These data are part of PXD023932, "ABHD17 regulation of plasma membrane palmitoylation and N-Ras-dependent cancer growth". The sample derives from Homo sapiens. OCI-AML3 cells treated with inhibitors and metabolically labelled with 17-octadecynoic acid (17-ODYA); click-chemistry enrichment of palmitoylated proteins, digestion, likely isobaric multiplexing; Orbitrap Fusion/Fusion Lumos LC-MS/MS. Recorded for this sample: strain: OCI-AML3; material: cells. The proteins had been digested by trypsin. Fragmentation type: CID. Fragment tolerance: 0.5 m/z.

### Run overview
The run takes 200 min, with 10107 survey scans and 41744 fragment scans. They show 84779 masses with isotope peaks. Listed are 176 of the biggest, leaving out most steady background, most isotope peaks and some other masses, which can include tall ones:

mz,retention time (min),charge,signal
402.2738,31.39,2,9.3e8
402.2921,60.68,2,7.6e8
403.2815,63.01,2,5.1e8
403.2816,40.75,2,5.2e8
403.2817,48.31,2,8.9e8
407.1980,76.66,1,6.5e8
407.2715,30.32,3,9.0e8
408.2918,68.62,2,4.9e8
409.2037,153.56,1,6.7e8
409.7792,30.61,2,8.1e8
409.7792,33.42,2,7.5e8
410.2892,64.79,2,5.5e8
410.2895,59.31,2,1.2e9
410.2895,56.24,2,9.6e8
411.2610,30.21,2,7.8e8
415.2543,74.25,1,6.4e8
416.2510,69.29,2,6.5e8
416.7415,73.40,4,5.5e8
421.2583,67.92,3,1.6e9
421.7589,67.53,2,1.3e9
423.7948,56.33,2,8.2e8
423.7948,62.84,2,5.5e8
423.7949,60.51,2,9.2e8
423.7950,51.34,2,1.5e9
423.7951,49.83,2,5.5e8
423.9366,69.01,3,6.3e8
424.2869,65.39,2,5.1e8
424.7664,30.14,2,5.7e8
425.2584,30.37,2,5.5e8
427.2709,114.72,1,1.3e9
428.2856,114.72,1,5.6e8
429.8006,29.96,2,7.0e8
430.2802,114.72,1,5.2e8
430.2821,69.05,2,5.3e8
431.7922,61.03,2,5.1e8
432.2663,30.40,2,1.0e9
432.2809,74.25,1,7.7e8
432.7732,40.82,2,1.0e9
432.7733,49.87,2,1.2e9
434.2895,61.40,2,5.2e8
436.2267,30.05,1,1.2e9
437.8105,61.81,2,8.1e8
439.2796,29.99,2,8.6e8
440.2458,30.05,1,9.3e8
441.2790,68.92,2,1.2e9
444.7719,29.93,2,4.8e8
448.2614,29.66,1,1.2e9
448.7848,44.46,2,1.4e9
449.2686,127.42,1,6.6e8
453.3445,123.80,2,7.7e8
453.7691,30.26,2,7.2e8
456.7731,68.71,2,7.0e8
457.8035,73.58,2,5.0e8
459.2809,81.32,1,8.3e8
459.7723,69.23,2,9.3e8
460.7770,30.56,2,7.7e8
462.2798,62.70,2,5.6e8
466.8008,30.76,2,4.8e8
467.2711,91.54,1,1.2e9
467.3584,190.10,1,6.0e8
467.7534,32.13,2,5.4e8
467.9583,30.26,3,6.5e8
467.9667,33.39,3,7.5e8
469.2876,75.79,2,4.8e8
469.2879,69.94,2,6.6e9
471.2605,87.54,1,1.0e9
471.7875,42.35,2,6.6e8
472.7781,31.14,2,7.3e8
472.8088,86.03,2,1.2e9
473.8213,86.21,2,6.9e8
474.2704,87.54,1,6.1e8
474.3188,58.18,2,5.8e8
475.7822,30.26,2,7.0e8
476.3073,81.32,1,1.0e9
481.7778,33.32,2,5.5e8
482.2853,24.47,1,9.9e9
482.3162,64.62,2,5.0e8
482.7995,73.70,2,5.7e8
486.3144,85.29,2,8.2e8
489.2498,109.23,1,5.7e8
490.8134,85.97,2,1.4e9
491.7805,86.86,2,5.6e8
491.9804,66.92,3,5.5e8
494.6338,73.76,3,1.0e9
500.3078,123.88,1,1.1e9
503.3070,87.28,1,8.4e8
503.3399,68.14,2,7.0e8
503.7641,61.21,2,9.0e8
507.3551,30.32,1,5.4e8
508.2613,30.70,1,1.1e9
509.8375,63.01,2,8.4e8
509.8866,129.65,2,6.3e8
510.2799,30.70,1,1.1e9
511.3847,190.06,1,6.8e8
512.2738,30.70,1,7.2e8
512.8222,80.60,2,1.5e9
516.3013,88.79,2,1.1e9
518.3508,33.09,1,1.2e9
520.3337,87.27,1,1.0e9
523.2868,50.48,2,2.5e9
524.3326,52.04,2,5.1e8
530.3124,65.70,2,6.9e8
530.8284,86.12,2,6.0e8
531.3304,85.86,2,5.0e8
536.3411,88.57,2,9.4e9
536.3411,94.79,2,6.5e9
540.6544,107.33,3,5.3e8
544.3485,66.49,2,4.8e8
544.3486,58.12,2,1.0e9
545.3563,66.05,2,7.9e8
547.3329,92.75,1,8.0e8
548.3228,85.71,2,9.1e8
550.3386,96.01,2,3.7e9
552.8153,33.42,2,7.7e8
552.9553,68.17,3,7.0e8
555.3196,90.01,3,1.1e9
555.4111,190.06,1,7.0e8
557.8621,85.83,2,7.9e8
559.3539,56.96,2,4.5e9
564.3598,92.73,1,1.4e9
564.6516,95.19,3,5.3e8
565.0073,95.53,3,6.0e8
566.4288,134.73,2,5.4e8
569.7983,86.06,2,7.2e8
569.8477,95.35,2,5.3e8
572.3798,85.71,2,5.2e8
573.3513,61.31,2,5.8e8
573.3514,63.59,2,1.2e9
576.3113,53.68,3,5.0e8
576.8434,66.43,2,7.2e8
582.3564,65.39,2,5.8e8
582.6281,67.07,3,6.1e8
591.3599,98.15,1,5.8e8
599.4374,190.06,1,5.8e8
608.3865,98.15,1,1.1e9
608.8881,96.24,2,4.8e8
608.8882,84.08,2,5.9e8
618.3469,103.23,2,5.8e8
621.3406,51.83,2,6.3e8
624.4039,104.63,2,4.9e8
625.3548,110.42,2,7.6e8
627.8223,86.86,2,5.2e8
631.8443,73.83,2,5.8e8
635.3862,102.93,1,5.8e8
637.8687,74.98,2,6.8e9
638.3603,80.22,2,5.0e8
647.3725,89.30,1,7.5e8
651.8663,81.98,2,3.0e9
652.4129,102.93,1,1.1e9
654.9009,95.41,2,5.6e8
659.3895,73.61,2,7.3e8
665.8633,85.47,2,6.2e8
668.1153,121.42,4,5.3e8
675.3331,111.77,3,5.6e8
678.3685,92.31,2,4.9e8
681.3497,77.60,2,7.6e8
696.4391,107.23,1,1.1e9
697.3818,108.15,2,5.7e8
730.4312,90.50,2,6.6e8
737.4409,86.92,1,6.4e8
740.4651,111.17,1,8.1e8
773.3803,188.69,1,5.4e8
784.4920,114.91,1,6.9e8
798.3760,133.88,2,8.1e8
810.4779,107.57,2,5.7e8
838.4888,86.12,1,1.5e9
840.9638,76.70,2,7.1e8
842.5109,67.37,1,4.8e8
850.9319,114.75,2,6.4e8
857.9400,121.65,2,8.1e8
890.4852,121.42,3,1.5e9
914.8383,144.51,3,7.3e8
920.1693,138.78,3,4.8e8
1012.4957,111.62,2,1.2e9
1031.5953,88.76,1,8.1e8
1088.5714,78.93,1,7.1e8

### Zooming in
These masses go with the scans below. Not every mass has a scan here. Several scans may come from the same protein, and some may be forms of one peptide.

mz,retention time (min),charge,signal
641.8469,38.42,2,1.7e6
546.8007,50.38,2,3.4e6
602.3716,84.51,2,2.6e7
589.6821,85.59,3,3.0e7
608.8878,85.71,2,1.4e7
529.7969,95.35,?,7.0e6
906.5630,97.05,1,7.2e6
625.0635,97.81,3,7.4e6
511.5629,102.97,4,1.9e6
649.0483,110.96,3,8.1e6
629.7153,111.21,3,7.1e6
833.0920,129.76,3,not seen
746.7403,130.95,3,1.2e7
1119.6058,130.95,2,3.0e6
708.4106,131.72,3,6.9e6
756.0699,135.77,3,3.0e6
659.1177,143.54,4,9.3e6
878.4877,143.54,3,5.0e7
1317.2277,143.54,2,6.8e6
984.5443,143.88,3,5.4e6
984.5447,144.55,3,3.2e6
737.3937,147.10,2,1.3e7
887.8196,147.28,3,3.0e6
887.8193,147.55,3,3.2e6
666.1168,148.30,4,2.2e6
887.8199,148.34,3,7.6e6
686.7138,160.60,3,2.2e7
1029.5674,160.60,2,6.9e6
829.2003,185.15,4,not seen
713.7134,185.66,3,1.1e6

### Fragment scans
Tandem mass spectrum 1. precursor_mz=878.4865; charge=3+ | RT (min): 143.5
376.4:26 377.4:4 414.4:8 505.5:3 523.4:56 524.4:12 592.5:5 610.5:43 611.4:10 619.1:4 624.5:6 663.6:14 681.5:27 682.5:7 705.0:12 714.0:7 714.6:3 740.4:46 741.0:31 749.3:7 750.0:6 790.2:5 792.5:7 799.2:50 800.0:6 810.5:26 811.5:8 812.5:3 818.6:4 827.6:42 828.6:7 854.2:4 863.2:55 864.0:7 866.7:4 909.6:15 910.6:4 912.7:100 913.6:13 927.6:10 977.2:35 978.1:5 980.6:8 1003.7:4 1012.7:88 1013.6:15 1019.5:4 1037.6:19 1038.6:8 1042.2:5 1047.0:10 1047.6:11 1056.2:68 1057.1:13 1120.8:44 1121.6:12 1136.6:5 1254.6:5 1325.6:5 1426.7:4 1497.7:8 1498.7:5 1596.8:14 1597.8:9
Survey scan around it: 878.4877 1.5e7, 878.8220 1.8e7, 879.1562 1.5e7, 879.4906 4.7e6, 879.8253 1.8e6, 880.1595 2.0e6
Peptide call: (tmt)-LAPITSDPTEATAVGAVEASFK(tmt) (0.99)
From: Pyruvate kinase PKM (PKM, P14618)
Annotation: 376.4 -> y1, 523.4 -> y2, 610.5 -> y3, 681.5 -> y4, 810.5 -> y5, 909.6 -> y6, 980.6 -> y7, 1037.6 -> y8, 1136.6 -> y9, 414.4 -> b2, 624.5 -> b4, 927.6 -> b7, 1254.6 -> b10, 714.0 -> b12(2+), 1596.8 -> b14, 799.2 -> b14(2+), 827.6 -> b15(2+), 863.2 -> b16(2+), 912.7 -> b17(2+), 977.2 -> b18(2+), 1012.7 -> b19(2+), 1056.2 -> b20(2+), 505.5 -> y2-18, 592.5 -> y3-18, 792.5 -> y5-18, 705.0 -> b12-18(2+), 740.4 -> b13-18(2+), 790.2 -> b14-18(2+), 818.6 -> b15-18(2+), 1003.7 -> b19-18(2+), 1120.8 -> b21-18(2+), 663.6 -> b11(2+) or y4-18, 377.4 -> y1 iso1, 524.4 -> y2 iso1, 611.4 -> y3 iso1, 682.5 -> y4 iso1, 811.5 -> y5 iso1, 910.6 -> y6 iso1, 1038.6 -> y8 iso1, 1597.8 -> b14 iso1

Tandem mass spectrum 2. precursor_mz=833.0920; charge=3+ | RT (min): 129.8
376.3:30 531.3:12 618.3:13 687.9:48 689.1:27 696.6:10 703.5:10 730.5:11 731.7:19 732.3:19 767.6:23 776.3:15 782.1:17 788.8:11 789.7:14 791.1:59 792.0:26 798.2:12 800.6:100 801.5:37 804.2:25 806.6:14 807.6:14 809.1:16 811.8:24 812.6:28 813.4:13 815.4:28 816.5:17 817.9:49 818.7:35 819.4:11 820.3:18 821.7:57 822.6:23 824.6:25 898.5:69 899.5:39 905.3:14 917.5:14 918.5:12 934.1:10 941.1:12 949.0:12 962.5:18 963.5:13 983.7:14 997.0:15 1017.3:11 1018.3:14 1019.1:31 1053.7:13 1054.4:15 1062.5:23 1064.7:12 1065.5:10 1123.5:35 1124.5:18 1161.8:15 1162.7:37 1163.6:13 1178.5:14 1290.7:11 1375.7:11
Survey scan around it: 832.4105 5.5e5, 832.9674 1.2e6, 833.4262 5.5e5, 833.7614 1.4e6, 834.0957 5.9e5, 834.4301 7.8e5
Peptide call: (tmt)-TYFGAEPQPVNFVEASDQIR (0.90)
From: Serpin B10 (SERPINB10, P48595)
Annotation: 531.3 -> y4, 618.3 -> y5, 917.5 -> y8, 1178.5 -> y10, 687.9 -> y12(2+), 800.6 -> y14(2+), 898.5 -> b6, 1123.5 -> b8, 791.1 -> b12(2+), 905.3 -> b14(2+), 899.5 -> b6 iso1, 1124.5 -> b8 iso1

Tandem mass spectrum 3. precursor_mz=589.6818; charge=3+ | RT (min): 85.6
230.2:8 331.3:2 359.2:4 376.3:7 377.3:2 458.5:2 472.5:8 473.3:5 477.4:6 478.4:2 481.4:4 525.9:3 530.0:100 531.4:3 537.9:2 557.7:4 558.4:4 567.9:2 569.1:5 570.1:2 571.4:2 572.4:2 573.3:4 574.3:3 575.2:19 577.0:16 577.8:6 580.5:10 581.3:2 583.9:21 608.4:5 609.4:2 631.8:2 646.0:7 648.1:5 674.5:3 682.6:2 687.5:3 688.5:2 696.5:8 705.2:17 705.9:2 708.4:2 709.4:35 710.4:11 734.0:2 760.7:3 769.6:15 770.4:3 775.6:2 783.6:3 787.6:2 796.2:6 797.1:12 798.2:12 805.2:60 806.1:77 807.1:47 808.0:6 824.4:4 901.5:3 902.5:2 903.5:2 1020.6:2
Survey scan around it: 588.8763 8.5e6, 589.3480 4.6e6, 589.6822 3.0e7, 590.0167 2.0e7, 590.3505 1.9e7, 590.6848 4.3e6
Peptide call: (tmt)-ENLK(tmt)DTMTK(tmt) (0.99)
From: CD151 antigen (CD151, P48509)
Annotation: 376.3 -> y1, 477.4 -> y2, 608.4 -> y3, 709.4 -> y4, 824.4 -> y5, 648.1 -> y7(2+), 705.2 -> y8(2+), 359.2 -> b1, 472.5 -> b4(2+), 530.0 -> b5(2+), 580.5 -> b6(2+), 646.0 -> b7(2+), 558.4 -> a3, 583.9 -> prec-18(3+), 377.3 -> y1 iso1, 478.4 -> y2 iso1, 609.4 -> y3 iso1, 710.4 -> y4 iso1

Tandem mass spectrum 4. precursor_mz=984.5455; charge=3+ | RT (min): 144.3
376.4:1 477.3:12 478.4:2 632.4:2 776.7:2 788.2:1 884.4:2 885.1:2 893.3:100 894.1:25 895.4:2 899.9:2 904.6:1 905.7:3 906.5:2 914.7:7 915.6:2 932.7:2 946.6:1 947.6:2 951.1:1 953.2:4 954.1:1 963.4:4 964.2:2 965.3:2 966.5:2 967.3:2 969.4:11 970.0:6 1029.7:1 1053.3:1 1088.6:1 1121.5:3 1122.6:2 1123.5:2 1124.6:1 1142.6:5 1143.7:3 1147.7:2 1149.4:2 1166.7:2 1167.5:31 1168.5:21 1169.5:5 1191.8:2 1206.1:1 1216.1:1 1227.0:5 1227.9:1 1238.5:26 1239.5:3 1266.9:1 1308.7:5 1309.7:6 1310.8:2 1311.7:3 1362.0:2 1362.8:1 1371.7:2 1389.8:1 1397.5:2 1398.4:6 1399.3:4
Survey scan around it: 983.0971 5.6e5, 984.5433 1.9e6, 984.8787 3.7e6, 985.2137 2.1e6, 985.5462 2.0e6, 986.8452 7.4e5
Peptide call: (tmt)-TATES(fo)FASDPILYRPVAVALDTK(tmt) (0.65) or (tmt)-TAT(fo)ESFASDPILYRPVAVALDTK(tmt) (0.10) or (tmt)-T(fo)ATESFASDPILYRPVAVALDTK(tmt) (0.10)
From: Pyruvate kinase PKM (PKM, P14618)
Annotation (top candidate): 477.3 -> y2, 1142.6 -> y9, 893.3 -> y14(2+), 965.3 -> b7, 1167.5 -> b9, 905.7 -> b14(2+), 1238.5 -> b21(2+), 478.4 -> y2 iso1, 1143.7 -> y9 iso1, 1168.5 -> b9 iso1

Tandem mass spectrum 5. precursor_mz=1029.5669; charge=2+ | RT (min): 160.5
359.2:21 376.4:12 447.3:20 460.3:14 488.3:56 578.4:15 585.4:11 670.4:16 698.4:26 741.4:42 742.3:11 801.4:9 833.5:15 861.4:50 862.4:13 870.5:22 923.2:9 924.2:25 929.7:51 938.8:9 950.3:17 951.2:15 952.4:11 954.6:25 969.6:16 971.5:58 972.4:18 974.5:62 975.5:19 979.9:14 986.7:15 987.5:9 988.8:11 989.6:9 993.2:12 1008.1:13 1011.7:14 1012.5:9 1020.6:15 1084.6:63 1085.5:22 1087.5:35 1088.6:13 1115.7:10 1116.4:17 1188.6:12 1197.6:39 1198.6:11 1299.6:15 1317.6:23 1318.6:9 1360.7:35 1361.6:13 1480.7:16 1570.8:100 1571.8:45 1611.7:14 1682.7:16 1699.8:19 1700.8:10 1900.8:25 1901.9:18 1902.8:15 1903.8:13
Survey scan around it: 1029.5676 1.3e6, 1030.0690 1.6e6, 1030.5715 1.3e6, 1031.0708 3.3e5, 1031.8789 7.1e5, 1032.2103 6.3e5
Peptide call: (tmt)-EEPIYIITEYMAK(tmt) (0.99)
From: Tyrosine-protein kinase Lyn (LYN, P07948)
Annotation: 376.4 -> y1, 447.3 -> y2, 578.4 -> y3, 741.4 -> y4, 870.5 -> y5, 971.5 -> y6, 1084.6 -> y7, 1197.6 -> y8, 1360.7 -> y9, 1570.8 -> y11, 1699.8 -> y12, 359.2 -> b1, 488.3 -> b2, 585.4 -> b3, 698.4 -> b4, 861.4 -> b5, 974.5 -> b6, 1087.5 -> b7, 1188.6 -> b8, 1317.6 -> b9, 1480.7 -> b10, 1611.7 -> b11, 1682.7 -> b12, 954.6 -> y6-17, 1299.6 -> b9-18, 460.3 -> a2, 670.4 -> a4, 833.5 -> a5, 1020.6 -> prec-18(2+), 742.3 -> y4 iso1, 862.4 -> b5 iso1, 972.4 -> y6 iso1, 975.5 -> b6 iso1, 1085.5 -> y7 iso1, 1088.6 -> b7 iso1, 1198.6 -> y8 iso1, 1318.6 -> b9 iso1, 1361.6 -> y9 iso1, 1571.8 -> y11 iso1, 1700.8 -> y12 iso1

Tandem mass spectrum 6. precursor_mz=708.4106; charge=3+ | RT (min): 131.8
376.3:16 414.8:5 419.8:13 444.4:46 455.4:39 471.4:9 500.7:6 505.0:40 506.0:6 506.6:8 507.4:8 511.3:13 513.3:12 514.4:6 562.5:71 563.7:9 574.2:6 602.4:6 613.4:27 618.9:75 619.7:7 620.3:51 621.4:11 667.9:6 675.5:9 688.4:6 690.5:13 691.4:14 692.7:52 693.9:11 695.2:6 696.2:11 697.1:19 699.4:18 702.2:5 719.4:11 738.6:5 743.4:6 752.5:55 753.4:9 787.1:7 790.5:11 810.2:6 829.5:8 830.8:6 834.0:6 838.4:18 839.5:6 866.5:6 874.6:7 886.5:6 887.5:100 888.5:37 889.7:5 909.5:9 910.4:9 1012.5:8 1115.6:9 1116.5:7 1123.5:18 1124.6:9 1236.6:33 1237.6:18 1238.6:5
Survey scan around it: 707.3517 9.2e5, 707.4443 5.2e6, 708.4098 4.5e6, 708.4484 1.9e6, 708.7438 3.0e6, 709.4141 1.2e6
Peptide call: (tmt)-GVNLPGAAVDLPAVS(fo)EK(tmt) (0.90)
From: Pyruvate kinase PKM (PKM, P14618)
Annotation: 376.3 -> y1, 620.3 -> y3, 719.4 -> y4, 790.5 -> y5, 887.5 -> y6, 444.4 -> y6(2+), 500.7 -> y7(2+), 1115.6 -> y8, 613.4 -> b4, 838.4 -> b7, 419.8 -> b7(2+), 909.5 -> b8, 455.4 -> b8(2+), 505.0 -> b9(2+), 1123.5 -> b10, 562.5 -> b10(2+), 1236.6 -> b11, 618.9 -> b11(2+), 752.5 -> b14(2+), 874.6 -> b16(2+), 602.4 -> y3-18, 621.4 -> y3 iso1, 839.5 -> b7 iso1, 888.5 -> y6 iso1, 1116.5 -> y8 iso1, 1124.6 -> b10 iso1, 1237.6 -> b11 iso1

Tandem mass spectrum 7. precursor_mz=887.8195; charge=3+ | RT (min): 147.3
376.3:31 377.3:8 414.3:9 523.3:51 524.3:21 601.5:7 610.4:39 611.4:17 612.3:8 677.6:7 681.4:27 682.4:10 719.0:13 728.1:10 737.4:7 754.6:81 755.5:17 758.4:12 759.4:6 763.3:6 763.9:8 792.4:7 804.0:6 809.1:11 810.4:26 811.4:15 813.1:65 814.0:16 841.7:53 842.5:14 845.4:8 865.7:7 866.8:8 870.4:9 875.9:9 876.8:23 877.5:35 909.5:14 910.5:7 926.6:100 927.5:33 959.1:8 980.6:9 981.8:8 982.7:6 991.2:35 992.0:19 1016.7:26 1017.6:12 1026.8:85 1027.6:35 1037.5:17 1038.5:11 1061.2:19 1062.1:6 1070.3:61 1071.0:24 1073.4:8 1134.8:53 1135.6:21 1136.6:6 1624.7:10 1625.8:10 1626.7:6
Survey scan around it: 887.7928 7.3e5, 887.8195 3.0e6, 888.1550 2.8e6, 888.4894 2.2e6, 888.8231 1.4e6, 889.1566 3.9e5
Compared with scan 1, this peptide measures about 28.00 Da heavier. Shared peaks include scan 1's y1, y2, y3, y4, y5, y6, y7 and y8. Shifted by that mass, divided by the ion's charge: scan 1's b12(2+) to 728.1, b14 to 1624.7, b14(2+) to 813.1, b15(2+) to 841.7, b17(2+) to 926.6.
Peptide call: (tmt)-LAPITSDPT(fo)EATAVGAVEASFK(tmt) (0.65) or (tmt)-LAPITSDPTEAT(fo)AVGAVEASFK(tmt) (0.10)
From: Pyruvate kinase PKM (PKM, P14618), if the peptide is right
Annotation (top candidate): 376.3 -> y1, 523.3 -> y2, 610.4 -> y3, 681.4 -> y4, 810.4 -> y5, 909.5 -> y6, 980.6 -> y7, 1037.5 -> y8, 414.3 -> b2, 677.6 -> b11(2+), 728.1 -> b12(2+), 763.3 -> b13(2+), 1624.7 -> b14, 813.1 -> b14(2+), 841.7 -> b15(2+), 926.6 -> b17(2+), 991.2 -> b18(2+), 1026.8 -> b19(2+), 1070.3 -> b20(2+), 792.4 -> y5-18, 719.0 -> b12-18(2+), 804.0 -> b14-18(2+), 1061.2 -> b20-18(2+), 1134.8 -> b21-18(2+), 754.6 -> b13-18(2+) or y13(2+), 377.3 -> y1 iso1, 524.3 -> y2 iso1, 611.4 -> y3 iso1, 682.4 -> y4 iso1, 811.4 -> y5 iso1, 910.5 -> y6 iso1, 1038.5 -> y8 iso1, 1625.8 -> b14 iso1

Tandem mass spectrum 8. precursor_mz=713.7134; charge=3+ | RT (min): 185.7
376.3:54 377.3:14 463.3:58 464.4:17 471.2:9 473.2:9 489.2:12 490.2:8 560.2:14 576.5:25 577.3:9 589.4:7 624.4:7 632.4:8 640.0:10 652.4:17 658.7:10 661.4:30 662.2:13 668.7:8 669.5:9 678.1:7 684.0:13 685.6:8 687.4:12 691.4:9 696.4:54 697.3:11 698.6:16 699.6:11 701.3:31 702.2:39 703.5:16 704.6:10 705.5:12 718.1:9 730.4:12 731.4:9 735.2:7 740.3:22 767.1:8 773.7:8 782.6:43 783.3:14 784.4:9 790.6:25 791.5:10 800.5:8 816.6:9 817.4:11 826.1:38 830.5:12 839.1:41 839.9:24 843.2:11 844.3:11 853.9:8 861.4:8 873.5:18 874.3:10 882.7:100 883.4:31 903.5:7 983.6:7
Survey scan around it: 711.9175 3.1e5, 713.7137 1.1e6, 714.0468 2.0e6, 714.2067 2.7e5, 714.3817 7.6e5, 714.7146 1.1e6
Peptide call: (ac)-MDSLATSINQFALELSK(tmt) (0.99)
From: Serpin B10 (SERPINB10, P48595)
Annotation: 376.3 -> y1, 463.3 -> y2, 576.5 -> y3, 705.5 -> y4, 640.0 -> y9(2+), 696.4 -> y10(2+), 740.3 -> y11(2+), 790.6 -> y12(2+), 826.1 -> y13(2+), 983.6 -> y16(2+), 489.2 -> b4, 560.2 -> b5, 861.4 -> b8, 661.4 -> b12(2+), 718.1 -> b13(2+), 782.6 -> b14(2+), 839.1 -> b15(2+), 800.5 -> y5-18, 471.2 -> b4-18, 652.4 -> b12-18(2+), 873.5 -> b16-18(2+) or y14-18(2+), 882.7 -> y14(2+) or b16(2+), 377.3 -> y1 iso1, 464.4 -> y2 iso1, 577.3 -> y3 iso1

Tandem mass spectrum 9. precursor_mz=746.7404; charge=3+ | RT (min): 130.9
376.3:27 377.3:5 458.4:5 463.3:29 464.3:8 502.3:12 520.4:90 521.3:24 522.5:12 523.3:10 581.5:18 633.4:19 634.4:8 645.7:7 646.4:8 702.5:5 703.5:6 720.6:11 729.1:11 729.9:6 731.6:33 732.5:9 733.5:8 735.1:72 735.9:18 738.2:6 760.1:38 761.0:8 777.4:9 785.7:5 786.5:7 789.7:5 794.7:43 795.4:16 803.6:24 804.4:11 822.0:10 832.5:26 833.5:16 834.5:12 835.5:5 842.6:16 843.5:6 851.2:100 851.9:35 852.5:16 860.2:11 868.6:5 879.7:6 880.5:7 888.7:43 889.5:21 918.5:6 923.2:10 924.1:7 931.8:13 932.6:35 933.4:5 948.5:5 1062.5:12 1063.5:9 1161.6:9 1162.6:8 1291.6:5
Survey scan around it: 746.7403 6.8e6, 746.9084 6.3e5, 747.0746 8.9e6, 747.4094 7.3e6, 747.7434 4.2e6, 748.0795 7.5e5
Peptide call: (tmt)-GADFLVTEVENGGSLGSK(tmt) (0.99)
From: Pyruvate kinase PKM (PKM, P14618)
Annotation: 376.3 -> y1, 463.3 -> y2, 520.4 -> y3, 633.4 -> y4, 720.6 -> y5, 777.4 -> y6, 834.5 -> y7, 948.5 -> y8, 832.5 -> b6, 1062.5 -> b8, 1161.6 -> b9, 581.5 -> b9(2+), 731.6 -> b12(2+), 760.1 -> b13(2+), 803.6 -> b14(2+), 860.2 -> b15(2+), 888.7 -> b16(2+), 502.3 -> y3-18, 702.5 -> y5-18, 794.7 -> b14-18(2+), 851.2 -> b15-18(2+), 923.2 -> b17-18(2+), 377.3 -> y1 iso1, 464.3 -> y2 iso1, 521.3 -> y3 iso1, 634.4 -> y4 iso1, 833.5 -> b6 iso1, 835.5 -> y7 iso1, 1063.5 -> b8 iso1, 1162.6 -> b9 iso1

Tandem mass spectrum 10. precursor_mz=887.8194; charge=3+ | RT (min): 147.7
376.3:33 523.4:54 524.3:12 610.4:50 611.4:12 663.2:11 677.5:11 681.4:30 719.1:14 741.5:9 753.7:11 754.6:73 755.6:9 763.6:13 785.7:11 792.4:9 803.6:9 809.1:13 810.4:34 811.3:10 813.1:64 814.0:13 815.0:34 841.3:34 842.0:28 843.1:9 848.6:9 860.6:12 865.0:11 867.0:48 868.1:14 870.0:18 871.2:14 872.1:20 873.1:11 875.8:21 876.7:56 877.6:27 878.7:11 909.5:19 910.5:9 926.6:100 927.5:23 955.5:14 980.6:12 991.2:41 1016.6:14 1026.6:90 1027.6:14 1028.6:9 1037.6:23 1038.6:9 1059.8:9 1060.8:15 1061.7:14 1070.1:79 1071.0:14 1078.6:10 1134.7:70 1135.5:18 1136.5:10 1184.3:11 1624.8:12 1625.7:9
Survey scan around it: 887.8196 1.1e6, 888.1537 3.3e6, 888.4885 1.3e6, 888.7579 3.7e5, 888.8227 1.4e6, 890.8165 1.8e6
Relative to scan 1, this peptide measures about 28.00 Da heavier. The peaks in common include scan 1's y1, y2, y3, y4, y5, y6, y7 and y8. Moved by the same mass, divided by the ion's charge: scan 1's b14 to 1624.8, b14(2+) to 813.1, b15(2+) to 841.3, b16(2+) to 876.7, b17(2+) to 926.6.
Peptide call: (tmt)-LAPITSDPT(fo)EATAVGAVEASFK(tmt) (0.55) or (tmt)-LAPITSDPTEAT(fo)AVGAVEASFK(tmt) (0.15) or (tmt)-LAPIT(fo)SDPTEATAVGAVEASFK(tmt) (0.10) or (tmt)-LAPITS(fo)DPTEATAVGAVEASFK(tmt) (0.05)
From: Pyruvate kinase PKM (PKM, P14618)
Annotation (top candidate): 376.3 -> y1, 523.4 -> y2, 610.4 -> y3, 681.4 -> y4, 810.4 -> y5, 909.5 -> y6, 980.6 -> y7, 1037.6 -> y8, 677.5 -> b11(2+), 763.6 -> b13(2+), 1624.8 -> b14, 813.1 -> b14(2+), 841.3 -> b15(2+), 876.7 -> b16(2+), 926.6 -> b17(2+), 991.2 -> b18(2+), 1026.6 -> b19(2+), 1070.1 -> b20(2+), 792.4 -> y5-18, 719.1 -> b12-18(2+), 1134.7 -> b21-18(2+), 754.6 -> b13-18(2+) or y13(2+), 524.3 -> y2 iso1, 611.4 -> y3 iso1, 811.3 -> y5 iso1, 910.5 -> y6 iso1, 1038.6 -> y8 iso1, 1625.7 -> b14 iso1

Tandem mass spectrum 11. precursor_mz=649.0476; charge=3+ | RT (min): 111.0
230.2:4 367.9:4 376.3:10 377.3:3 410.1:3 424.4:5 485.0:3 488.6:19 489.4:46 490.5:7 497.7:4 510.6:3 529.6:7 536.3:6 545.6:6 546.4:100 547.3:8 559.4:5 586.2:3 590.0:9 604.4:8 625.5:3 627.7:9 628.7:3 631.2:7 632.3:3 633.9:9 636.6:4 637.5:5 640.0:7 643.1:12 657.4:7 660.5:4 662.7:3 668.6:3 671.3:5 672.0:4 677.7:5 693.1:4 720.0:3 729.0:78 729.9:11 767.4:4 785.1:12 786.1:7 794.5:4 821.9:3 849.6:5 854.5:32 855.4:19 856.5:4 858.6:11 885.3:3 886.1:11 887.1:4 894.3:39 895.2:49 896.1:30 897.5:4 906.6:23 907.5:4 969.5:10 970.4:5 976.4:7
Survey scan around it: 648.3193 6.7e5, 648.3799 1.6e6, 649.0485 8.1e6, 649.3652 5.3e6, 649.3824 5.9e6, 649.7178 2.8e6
Peptide call: (tmt)-FK(tmt)LEDSYDLK(tmt) (0.99)
From: Serpin B10 (SERPINB10, P48595)
Annotation: 376.3 -> y1, 489.4 -> y2, 604.4 -> y3, 767.4 -> y4, 854.5 -> y5, 969.5 -> y6, 785.1 -> y9(2+), 546.4 -> b5(2+), 590.0 -> b6(2+), 729.0 -> b8(2+), 643.1 -> prec-18(3+), 490.5 -> y2 iso1, 855.4 -> y5 iso1, 970.4 -> y6 iso1

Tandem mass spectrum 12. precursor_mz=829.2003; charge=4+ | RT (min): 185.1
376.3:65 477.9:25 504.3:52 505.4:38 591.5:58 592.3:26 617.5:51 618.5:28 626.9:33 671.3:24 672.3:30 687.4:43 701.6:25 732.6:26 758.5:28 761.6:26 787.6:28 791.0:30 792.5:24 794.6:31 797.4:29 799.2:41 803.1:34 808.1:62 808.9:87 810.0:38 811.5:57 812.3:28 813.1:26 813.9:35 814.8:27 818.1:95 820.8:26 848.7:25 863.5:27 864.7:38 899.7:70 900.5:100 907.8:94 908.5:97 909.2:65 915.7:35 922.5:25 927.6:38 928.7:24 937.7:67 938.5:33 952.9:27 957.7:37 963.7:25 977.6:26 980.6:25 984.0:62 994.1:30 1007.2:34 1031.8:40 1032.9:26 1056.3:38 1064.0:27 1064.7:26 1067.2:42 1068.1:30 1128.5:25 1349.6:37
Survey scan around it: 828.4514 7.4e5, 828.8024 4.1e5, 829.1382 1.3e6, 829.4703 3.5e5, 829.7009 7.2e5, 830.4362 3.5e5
Peptide call: (tmt)-SGPPGEEAQVASQFIADVIENSQIIQK(tmt) (0.60)
From: Exosome complex component RRP43 (EXOSC8, Q96B26), if the peptide is right
Annotation: 376.3 -> y1, 504.3 -> y2, 617.5 -> y3, 758.5 -> y11(2+), 1031.8 -> y16(2+), 1067.2 -> y17(2+), 477.9 -> b8(2+), 808.1 -> b14(2+), 864.7 -> b15(2+), 957.7 -> b17(2+), 1007.2 -> b18(2+), 1064.0 -> b19(2+), 1128.5 -> b20(2+), 1349.6 -> b24(2+), 618.5 -> y3 iso1

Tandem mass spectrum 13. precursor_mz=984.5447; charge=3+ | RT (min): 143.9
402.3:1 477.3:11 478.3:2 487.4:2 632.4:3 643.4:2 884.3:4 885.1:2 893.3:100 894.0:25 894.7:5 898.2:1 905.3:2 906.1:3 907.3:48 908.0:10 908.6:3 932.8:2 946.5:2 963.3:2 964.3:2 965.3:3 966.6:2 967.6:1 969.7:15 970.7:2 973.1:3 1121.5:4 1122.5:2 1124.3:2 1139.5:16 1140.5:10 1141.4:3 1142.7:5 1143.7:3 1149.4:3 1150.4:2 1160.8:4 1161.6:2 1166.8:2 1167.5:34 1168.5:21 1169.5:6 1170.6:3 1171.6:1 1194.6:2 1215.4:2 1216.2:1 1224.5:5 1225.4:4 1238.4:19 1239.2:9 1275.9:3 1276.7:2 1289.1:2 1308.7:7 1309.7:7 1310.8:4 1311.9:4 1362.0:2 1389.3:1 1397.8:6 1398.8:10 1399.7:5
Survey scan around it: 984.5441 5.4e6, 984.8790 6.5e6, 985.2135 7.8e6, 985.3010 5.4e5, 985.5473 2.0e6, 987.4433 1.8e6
Peptide call: (tmt)-TATES(fo)FASDPILYRPVAVALDTK(tmt) (0.75) or (tmt)-TATESFAS(fo)DPILYRPVAVALDTK(tmt) (0.05)
From: Pyruvate kinase PKM (PKM, P14618), if the peptide is right
Annotation (top candidate): 477.3 -> y2, 1142.7 -> y9, 893.3 -> y14(2+), 1160.8 -> y19(2+), 1275.9 -> y21(2+), 632.4 -> b4, 965.3 -> b7, 1167.5 -> b9, 1124.3 -> b19(2+), 1238.4 -> b21(2+), 1149.4 -> b9-18, 1139.5 -> a9, 478.3 -> y2 iso1, 1143.7 -> y9 iso1, 1150.4 -> b9-18 iso1, 1168.5 -> b9 iso1

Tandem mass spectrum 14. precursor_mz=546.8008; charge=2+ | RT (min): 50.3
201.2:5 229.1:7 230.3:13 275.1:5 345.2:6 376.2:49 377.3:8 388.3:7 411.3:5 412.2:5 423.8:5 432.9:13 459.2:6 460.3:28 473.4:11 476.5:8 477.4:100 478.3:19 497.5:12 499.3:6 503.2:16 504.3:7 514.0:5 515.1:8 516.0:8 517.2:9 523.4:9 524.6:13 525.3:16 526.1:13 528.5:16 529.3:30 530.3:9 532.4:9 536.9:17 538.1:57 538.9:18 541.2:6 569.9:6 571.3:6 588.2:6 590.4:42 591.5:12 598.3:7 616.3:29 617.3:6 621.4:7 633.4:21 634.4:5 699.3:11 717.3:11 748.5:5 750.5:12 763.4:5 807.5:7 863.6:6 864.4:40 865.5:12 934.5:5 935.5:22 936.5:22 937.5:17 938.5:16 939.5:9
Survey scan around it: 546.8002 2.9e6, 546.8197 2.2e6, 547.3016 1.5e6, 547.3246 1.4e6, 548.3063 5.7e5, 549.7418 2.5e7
Peptide call: VEGGC(cam)ITK(tmt) (0.95)
From: CD151 antigen (CD151, P48509) (or a close relative)
Annotation: 376.2 -> y1, 477.4 -> y2, 590.4 -> y3, 750.5 -> y4, 807.5 -> y5, 864.4 -> y6, 432.9 -> y6(2+), 497.5 -> y7(2+), 229.1 -> b2, 503.2 -> b5, 616.3 -> b6, 717.3 -> b7, 460.3 -> y2-17, 598.3 -> b6-18, 699.3 -> b7-18, 201.2 -> a2, 538.1 -> prec-18(2+), 377.3 -> y1 iso1, 478.3 -> y2 iso1, 591.5 -> y3 iso1, 617.3 -> b6 iso1, 865.5 -> y6 iso1

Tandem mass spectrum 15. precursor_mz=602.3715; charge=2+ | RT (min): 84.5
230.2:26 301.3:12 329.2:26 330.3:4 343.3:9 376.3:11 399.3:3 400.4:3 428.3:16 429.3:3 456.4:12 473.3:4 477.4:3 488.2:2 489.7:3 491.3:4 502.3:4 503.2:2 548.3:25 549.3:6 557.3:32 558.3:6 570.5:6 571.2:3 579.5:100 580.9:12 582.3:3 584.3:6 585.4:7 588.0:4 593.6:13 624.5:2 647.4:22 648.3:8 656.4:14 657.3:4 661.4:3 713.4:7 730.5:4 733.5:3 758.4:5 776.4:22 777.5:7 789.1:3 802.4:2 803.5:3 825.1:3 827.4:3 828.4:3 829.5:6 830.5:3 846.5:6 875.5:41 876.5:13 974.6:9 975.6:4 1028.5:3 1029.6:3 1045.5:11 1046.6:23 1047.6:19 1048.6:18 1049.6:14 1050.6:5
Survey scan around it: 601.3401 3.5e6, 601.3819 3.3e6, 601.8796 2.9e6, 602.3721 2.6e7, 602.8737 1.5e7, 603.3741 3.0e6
Peptide call: (tmt)-VVEVGS(fo)K(tmt) (0.90)
From: Pyruvate kinase PKM (PKM, P14618)
Annotation: 376.3 -> y1, 491.3 -> y2, 548.3 -> y3, 647.4 -> y4, 776.4 -> y5, 875.5 -> y6, 329.2 -> b1, 428.3 -> b2, 557.3 -> b3, 656.4 -> b4, 713.4 -> b5, 473.3 -> y2-18, 758.4 -> y5-18, 301.3 -> a1, 593.6 -> prec-18(2+), 429.3 -> b2 iso1, 549.3 -> y3 iso1, 558.3 -> b3 iso1, 648.3 -> y4 iso1, 657.3 -> b4 iso1, 777.5 -> y5 iso1, 876.5 -> y6 iso1

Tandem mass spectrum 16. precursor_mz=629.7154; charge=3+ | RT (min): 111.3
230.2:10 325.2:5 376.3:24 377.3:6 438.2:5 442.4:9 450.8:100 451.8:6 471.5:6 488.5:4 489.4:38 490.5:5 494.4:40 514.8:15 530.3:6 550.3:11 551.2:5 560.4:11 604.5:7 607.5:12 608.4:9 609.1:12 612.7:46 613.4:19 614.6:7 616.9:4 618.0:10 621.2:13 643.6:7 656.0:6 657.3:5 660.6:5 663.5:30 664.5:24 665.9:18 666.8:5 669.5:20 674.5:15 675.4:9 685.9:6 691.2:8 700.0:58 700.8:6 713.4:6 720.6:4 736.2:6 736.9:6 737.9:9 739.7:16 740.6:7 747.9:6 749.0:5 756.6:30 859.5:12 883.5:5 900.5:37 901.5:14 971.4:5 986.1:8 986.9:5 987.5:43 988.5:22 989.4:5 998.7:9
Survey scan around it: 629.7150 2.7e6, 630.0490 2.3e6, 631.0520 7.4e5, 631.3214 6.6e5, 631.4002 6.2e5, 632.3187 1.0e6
Peptide call: ISHLVLPVQPENALK(tmt) (0.99)
From: Torsin-1A-interacting protein 1 (TOR1AIP1, Q5JTV8)
Annotation: 376.3 -> y1, 489.4 -> y2, 560.4 -> y3, 674.5 -> y4, 900.5 -> y6, 450.8 -> y6(2+), 514.8 -> y7(2+), 612.7 -> y9(2+), 669.5 -> y10(2+), 550.3 -> b5, 663.5 -> b6, 859.5 -> b8, 987.5 -> b9, 494.4 -> b9(2+), 607.5 -> b11(2+), 700.0 -> b13(2+), 756.6 -> b14(2+), 883.5 -> y6-17, 691.2 -> b13-18(2+), 377.3 -> y1 iso1, 490.5 -> y2 iso1, 551.2 -> b5 iso1, 901.5 -> y6 iso1, 988.5 -> b9 iso1

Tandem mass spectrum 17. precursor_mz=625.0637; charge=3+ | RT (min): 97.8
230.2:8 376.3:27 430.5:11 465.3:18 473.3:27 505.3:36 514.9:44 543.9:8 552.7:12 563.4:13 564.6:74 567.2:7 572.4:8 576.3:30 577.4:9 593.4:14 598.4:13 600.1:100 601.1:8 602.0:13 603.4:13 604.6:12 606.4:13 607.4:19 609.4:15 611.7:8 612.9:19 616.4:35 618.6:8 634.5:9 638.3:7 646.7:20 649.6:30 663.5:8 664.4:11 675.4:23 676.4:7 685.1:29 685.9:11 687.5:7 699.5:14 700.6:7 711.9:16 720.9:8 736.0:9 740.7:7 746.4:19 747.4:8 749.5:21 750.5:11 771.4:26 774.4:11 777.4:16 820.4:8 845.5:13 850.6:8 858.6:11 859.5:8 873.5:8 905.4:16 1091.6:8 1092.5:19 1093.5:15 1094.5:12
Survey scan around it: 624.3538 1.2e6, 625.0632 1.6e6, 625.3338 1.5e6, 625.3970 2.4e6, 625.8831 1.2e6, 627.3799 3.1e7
Peptide call: (tmt)-K(tmt)AEAAVVAVAEK(tmt) (0.99)
From: Selenoprotein H (SELENOH, Q8IZQ5)
Annotation: 376.3 -> y1, 505.3 -> y2, 576.3 -> y3, 675.4 -> y4, 746.4 -> y5, 845.5 -> y6, 543.9 -> y9(2+), 858.6 -> b4, 465.3 -> b5(2+), 514.9 -> b6(2+), 564.6 -> b7(2+), 600.1 -> b8(2+), 649.6 -> b9(2+), 685.1 -> b10(2+), 749.5 -> b11(2+), 740.7 -> b11-18(2+), 577.4 -> y3 iso1, 676.4 -> y4 iso1, 747.4 -> y5 iso1

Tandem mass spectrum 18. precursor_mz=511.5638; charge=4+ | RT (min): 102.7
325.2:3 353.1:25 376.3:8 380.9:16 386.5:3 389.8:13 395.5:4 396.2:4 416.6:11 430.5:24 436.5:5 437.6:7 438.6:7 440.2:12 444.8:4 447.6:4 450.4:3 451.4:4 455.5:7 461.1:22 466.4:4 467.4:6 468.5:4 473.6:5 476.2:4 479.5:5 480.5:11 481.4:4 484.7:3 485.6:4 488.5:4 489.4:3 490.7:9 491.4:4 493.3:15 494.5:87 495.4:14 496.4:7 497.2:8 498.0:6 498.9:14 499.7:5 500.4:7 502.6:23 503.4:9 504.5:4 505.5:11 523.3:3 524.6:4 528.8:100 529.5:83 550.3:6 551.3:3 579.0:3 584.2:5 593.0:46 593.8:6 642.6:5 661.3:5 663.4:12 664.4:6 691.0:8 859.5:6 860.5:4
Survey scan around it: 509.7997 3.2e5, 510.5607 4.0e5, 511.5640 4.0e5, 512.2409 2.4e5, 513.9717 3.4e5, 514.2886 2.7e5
Compared with scan 16, the neutral mass is about 156.10 Da heavier. Shared peaks include scan 16's b5, b6, b8 and b9(2+). Moved by the same mass, divided by the ion's charge: scan 16's y6(2+) to 528.8 (y7(2+) here), y7(2+) to 593.0 (y8(2+) here).
Peptide call: ISHLVLPVQPENALK(tmt)R (0.99)
From: Torsin-1A-interacting protein 1 (TOR1AIP1, Q5JTV8)
Annotation: 480.5 -> y6(2+), 528.8 -> y7(2+), 593.0 -> y8(2+), 461.1 -> y10(3+), 498.9 -> y11(3+), 451.4 -> b4, 550.3 -> b5, 663.4 -> b6, 380.9 -> b7(2+), 859.5 -> b8, 430.5 -> b8(2+), 494.5 -> b9(2+), 691.0 -> y10(2+) or b13-18(2+), 860.5 -> b8 iso1

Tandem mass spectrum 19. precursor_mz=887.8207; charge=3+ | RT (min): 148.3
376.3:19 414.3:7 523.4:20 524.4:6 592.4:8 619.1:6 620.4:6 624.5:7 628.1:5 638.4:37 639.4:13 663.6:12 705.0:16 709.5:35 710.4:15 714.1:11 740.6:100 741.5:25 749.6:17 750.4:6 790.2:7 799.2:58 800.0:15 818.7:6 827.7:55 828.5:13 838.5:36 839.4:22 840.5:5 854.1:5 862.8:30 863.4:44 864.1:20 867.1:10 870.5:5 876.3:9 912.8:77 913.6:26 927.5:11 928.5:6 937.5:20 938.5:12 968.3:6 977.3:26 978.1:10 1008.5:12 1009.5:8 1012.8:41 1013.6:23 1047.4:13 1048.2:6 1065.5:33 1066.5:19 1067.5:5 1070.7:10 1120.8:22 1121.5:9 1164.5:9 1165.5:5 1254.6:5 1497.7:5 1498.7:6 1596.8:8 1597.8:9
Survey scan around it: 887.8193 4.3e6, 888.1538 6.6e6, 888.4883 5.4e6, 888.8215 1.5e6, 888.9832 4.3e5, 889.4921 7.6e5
Compared with scan 1, this peptide measures about 28.00 Da heavier. Shared peaks include scan 1's b14(2+), b15(2+), b16(2+), b17(2+), b18(2+), b19(2+), y1 and y2. Shifted by that mass: scan 1's y3 to 638.4, y4 to 709.5, y5 to 838.5, y6 to 937.5, y7 to 1008.5.
Peptide call: (tmt)-LAPITSDPTEATAVGAVEAS(fo)FK(tmt) (0.90)
From: Pyruvate kinase PKM (PKM, P14618)
Annotation: 376.3 -> y1, 523.4 -> y2, 638.4 -> y3, 709.5 -> y4, 838.5 -> y5, 937.5 -> y6, 1008.5 -> y7, 1065.5 -> y8, 414.3 -> b2, 624.5 -> b4, 927.5 -> b7, 1254.6 -> b10, 663.6 -> b11(2+), 714.1 -> b12(2+), 1497.7 -> b13, 749.6 -> b13(2+), 1596.8 -> b14, 799.2 -> b14(2+), 827.7 -> b15(2+), 863.4 -> b16(2+), 912.8 -> b17(2+), 977.3 -> b18(2+), 1012.8 -> b19(2+), 620.4 -> y3-18, 740.6 -> b13-18(2+), 790.2 -> b14-18(2+), 818.7 -> b15-18(2+), 854.1 -> b16-18(2+), 968.3 -> b18-18(2+), 524.4 -> y2 iso1, 639.4 -> y3 iso1, 710.4 -> y4 iso1, 839.4 -> y5 iso1, 928.5 -> b7 iso1, 938.5 -> y6 iso1, 1009.5 -> y7 iso1, 1066.5 -> y8 iso1, 1498.7 -> b13 iso1, 1597.8 -> b14 iso1

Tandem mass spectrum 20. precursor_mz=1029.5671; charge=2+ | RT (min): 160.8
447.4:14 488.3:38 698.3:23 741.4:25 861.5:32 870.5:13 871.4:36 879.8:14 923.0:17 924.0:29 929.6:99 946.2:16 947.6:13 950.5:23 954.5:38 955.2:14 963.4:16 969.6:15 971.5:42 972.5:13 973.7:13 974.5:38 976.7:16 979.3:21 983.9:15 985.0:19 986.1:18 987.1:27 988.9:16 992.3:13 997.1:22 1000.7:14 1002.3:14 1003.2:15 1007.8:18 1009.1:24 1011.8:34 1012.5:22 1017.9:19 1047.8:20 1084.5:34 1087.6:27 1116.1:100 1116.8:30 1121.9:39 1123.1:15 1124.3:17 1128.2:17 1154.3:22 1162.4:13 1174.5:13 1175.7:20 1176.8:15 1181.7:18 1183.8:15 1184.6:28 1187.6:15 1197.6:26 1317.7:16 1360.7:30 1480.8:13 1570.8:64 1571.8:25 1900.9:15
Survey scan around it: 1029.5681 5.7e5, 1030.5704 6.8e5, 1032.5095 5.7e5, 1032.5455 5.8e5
Same precursor as scan 5 and at about the same time. Recurring here: that scan's y2, y4, y5, y6, y7, y8, y9 and y11.
Peptide call: (tmt)-EEPIYIITEYMAK(tmt) (0.99)
From: Tyrosine-protein kinase Lyn (LYN, P07948)
Annotation: 447.4 -> y2, 741.4 -> y4, 870.5 -> y5, 971.5 -> y6, 1084.5 -> y7, 1197.6 -> y8, 1360.7 -> y9, 1570.8 -> y11, 488.3 -> b2, 698.3 -> b4, 861.5 -> b5, 974.5 -> b6, 1087.6 -> b7, 1317.7 -> b9, 1480.8 -> b10, 954.5 -> y6-17, 972.5 -> y6 iso1, 1571.8 -> y11 iso1

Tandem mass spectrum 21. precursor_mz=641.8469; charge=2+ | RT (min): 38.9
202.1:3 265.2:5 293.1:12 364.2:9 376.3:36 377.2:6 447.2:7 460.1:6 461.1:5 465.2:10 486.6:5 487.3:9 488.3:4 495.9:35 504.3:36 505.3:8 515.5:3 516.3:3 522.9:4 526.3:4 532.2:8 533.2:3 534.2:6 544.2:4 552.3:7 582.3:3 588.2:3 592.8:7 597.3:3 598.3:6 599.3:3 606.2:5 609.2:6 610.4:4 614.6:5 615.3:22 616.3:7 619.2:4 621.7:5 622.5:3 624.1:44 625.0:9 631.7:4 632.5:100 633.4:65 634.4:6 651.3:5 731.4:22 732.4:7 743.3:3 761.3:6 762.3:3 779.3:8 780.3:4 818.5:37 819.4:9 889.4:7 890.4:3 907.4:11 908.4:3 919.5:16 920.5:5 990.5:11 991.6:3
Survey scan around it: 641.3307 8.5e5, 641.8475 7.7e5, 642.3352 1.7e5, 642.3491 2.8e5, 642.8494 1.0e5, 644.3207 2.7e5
Peptide call: YEATSVQQK(tmt) (0.99)
From: Torsin-1A-interacting protein 1 (TOR1AIP1, Q5JTV8)
Annotation: 376.3 -> y1, 504.3 -> y2, 731.4 -> y4, 818.5 -> y5, 919.5 -> y6, 990.5 -> y7, 495.9 -> y7(2+), 293.1 -> b2, 364.2 -> b3, 465.2 -> b4, 552.3 -> b5, 651.3 -> b6, 779.3 -> b7, 907.4 -> b8, 487.3 -> y2-17, 615.3 -> y3-17, 447.2 -> b4-18, 534.2 -> b5-18, 761.3 -> b7-18, 889.4 -> b8-18, 377.2 -> y1 iso1, 505.3 -> y2 iso1, 616.3 -> y3-17 iso1, 732.4 -> y4 iso1, 780.3 -> b7 iso1, 819.4 -> y5 iso1, 908.4 -> b8 iso1, 920.5 -> y6 iso1, 991.6 -> y7 iso1

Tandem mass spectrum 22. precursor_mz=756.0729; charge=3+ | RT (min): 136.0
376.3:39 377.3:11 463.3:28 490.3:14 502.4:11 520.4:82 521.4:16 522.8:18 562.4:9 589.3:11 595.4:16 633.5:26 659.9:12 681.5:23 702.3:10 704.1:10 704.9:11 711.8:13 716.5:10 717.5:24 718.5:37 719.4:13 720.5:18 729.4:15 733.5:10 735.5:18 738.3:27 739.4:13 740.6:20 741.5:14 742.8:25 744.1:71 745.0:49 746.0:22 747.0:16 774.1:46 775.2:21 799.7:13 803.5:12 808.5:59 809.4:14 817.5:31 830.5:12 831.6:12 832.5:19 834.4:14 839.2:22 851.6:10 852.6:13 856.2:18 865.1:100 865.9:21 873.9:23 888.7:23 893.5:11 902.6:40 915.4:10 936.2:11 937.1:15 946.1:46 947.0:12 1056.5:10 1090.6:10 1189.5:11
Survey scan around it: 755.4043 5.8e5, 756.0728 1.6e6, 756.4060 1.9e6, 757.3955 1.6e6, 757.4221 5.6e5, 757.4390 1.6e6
Compared with scan 9, this peptide measures about 28.00 Da heavier. Recurring here: that scan's b6, y1, y2, y3, y4, y5 and y7. Shifted by that mass, divided by the ion's charge: scan 9's b8 to 1090.6, b9(2+) to 595.4, b13(2+) to 774.1, b14(2+) to 817.5, b15(2+) to 873.9.
Peptide call: (tmt)-GADFLVT(fo)EVENGGSLGSK(tmt) (0.85)
From: Pyruvate kinase PKM (PKM, P14618)
Annotation: 376.3 -> y1, 463.3 -> y2, 520.4 -> y3, 633.5 -> y4, 720.5 -> y5, 834.4 -> y7, 832.5 -> b6, 1090.6 -> b8, 595.4 -> b9(2+), 659.9 -> b10(2+), 774.1 -> b13(2+), 817.5 -> b14(2+), 873.9 -> b15(2+), 902.6 -> b16(2+), 946.1 -> b17(2+), 808.5 -> b14-18(2+), 865.1 -> b15-18(2+), 937.1 -> b17-18(2+), 377.3 -> y1 iso1, 521.4 -> y3 iso1

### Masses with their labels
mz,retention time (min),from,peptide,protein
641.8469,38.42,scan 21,YEATSVQQK(tmt),TOR1AIP1
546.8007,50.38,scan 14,VEGGC(cam)ITK(tmt),CD151 (or a close relative)
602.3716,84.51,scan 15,(tmt)-VVEVGS(fo)K(tmt),PKM
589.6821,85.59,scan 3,(tmt)-ENLK(tmt)DTMTK(tmt),CD151
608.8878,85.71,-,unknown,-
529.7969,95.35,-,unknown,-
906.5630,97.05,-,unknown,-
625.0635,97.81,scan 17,(tmt)-K(tmt)AEAAVVAVAEK(tmt),SELENOH
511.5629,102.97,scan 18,ISHLVLPVQPENALK(tmt)R,TOR1AIP1
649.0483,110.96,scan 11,(tmt)-FK(tmt)LEDSYDLK(tmt),SERPINB10
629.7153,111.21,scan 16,ISHLVLPVQPENALK(tmt),TOR1AIP1
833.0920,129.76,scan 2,(tmt)-TYFGAEPQPVNFVEASDQIR,SERPINB10
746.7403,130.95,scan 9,(tmt)-GADFLVTEVENGGSLGSK(tmt),PKM
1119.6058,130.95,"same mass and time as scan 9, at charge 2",(tmt)-GADFLVTEVENGGSLGSK(tmt),PKM
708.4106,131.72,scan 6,(tmt)-GVNLPGAAVDLPAVS(fo)EK(tmt),PKM
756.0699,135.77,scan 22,(tmt)-GADFLVT(fo)EVENGGSLGSK(tmt),PKM
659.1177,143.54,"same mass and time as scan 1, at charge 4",(tmt)-LAPITSDPTEATAVGAVEASFK(tmt),PKM
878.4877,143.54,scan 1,(tmt)-LAPITSDPTEATAVGAVEASFK(tmt),PKM
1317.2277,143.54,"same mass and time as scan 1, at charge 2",(tmt)-LAPITSDPTEATAVGAVEASFK(tmt),PKM
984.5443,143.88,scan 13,(tmt)-TATES(fo)FASDPILYRPVAVALDTK(tmt) (uncertain),"PKM, if the peptide is right"
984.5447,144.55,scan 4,(tmt)-TATES(fo)FASDPILYRPVAVALDTK(tmt) (site uncertain),PKM
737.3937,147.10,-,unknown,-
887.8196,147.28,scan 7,(tmt)-LAPITSDPT(fo)EATAVGAVEASFK(tmt) (uncertain),"PKM, if the peptide is right"
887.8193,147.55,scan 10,(tmt)-LAPITSDPT(fo)EATAVGAVEASFK(tmt) (site uncertain),PKM
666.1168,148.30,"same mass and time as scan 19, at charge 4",(tmt)-LAPITSDPTEATAVGAVEAS(fo)FK(tmt),PKM
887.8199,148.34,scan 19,(tmt)-LAPITSDPTEATAVGAVEAS(fo)FK(tmt),PKM
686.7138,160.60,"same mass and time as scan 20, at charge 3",(tmt)-EEPIYIITEYMAK(tmt),LYN
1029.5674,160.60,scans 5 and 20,(tmt)-EEPIYIITEYMAK(tmt),LYN
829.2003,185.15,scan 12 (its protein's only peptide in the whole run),(tmt)-SGPPGEEAQVASQFIADVIENSQIIQK(tmt) (uncertain),"EXOSC8, if the peptide is right (rests on one peptide)"
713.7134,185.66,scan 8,(ac)-MDSLATSINQFALELSK(tmt),SERPINB10

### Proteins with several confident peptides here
- Scans 1, 4, 6, 9, 10, 15, 19 and 22: 5 peptides of Pyruvate kinase PKM (PKM, P14618). These scans cover residues 93-115, 167-173, 189-206, 208-224 and 401-422 of its 531 residues. Scans 7 and 13 may belong here too.
- Scans 2, 8 and 11: 3 peptides of Serpin B10 (SERPINB10, P48595). These scans cover residues 1-17, 132-151 and 294-303 of its 397 residues.
- Scans 3 and 14: 2 peptides of CD151 antigen (CD151, P48509). These scans cover residues 124-132 and 204-211 of its 253 residues. 1 of the peptides could also come from a close relative.
- Scans 16, 18 and 21: 3 peptides of Torsin-1A-interacting protein 1 (TOR1AIP1, Q5JTV8). These scans cover residues 203-211 and 564-579 of its 583 residues.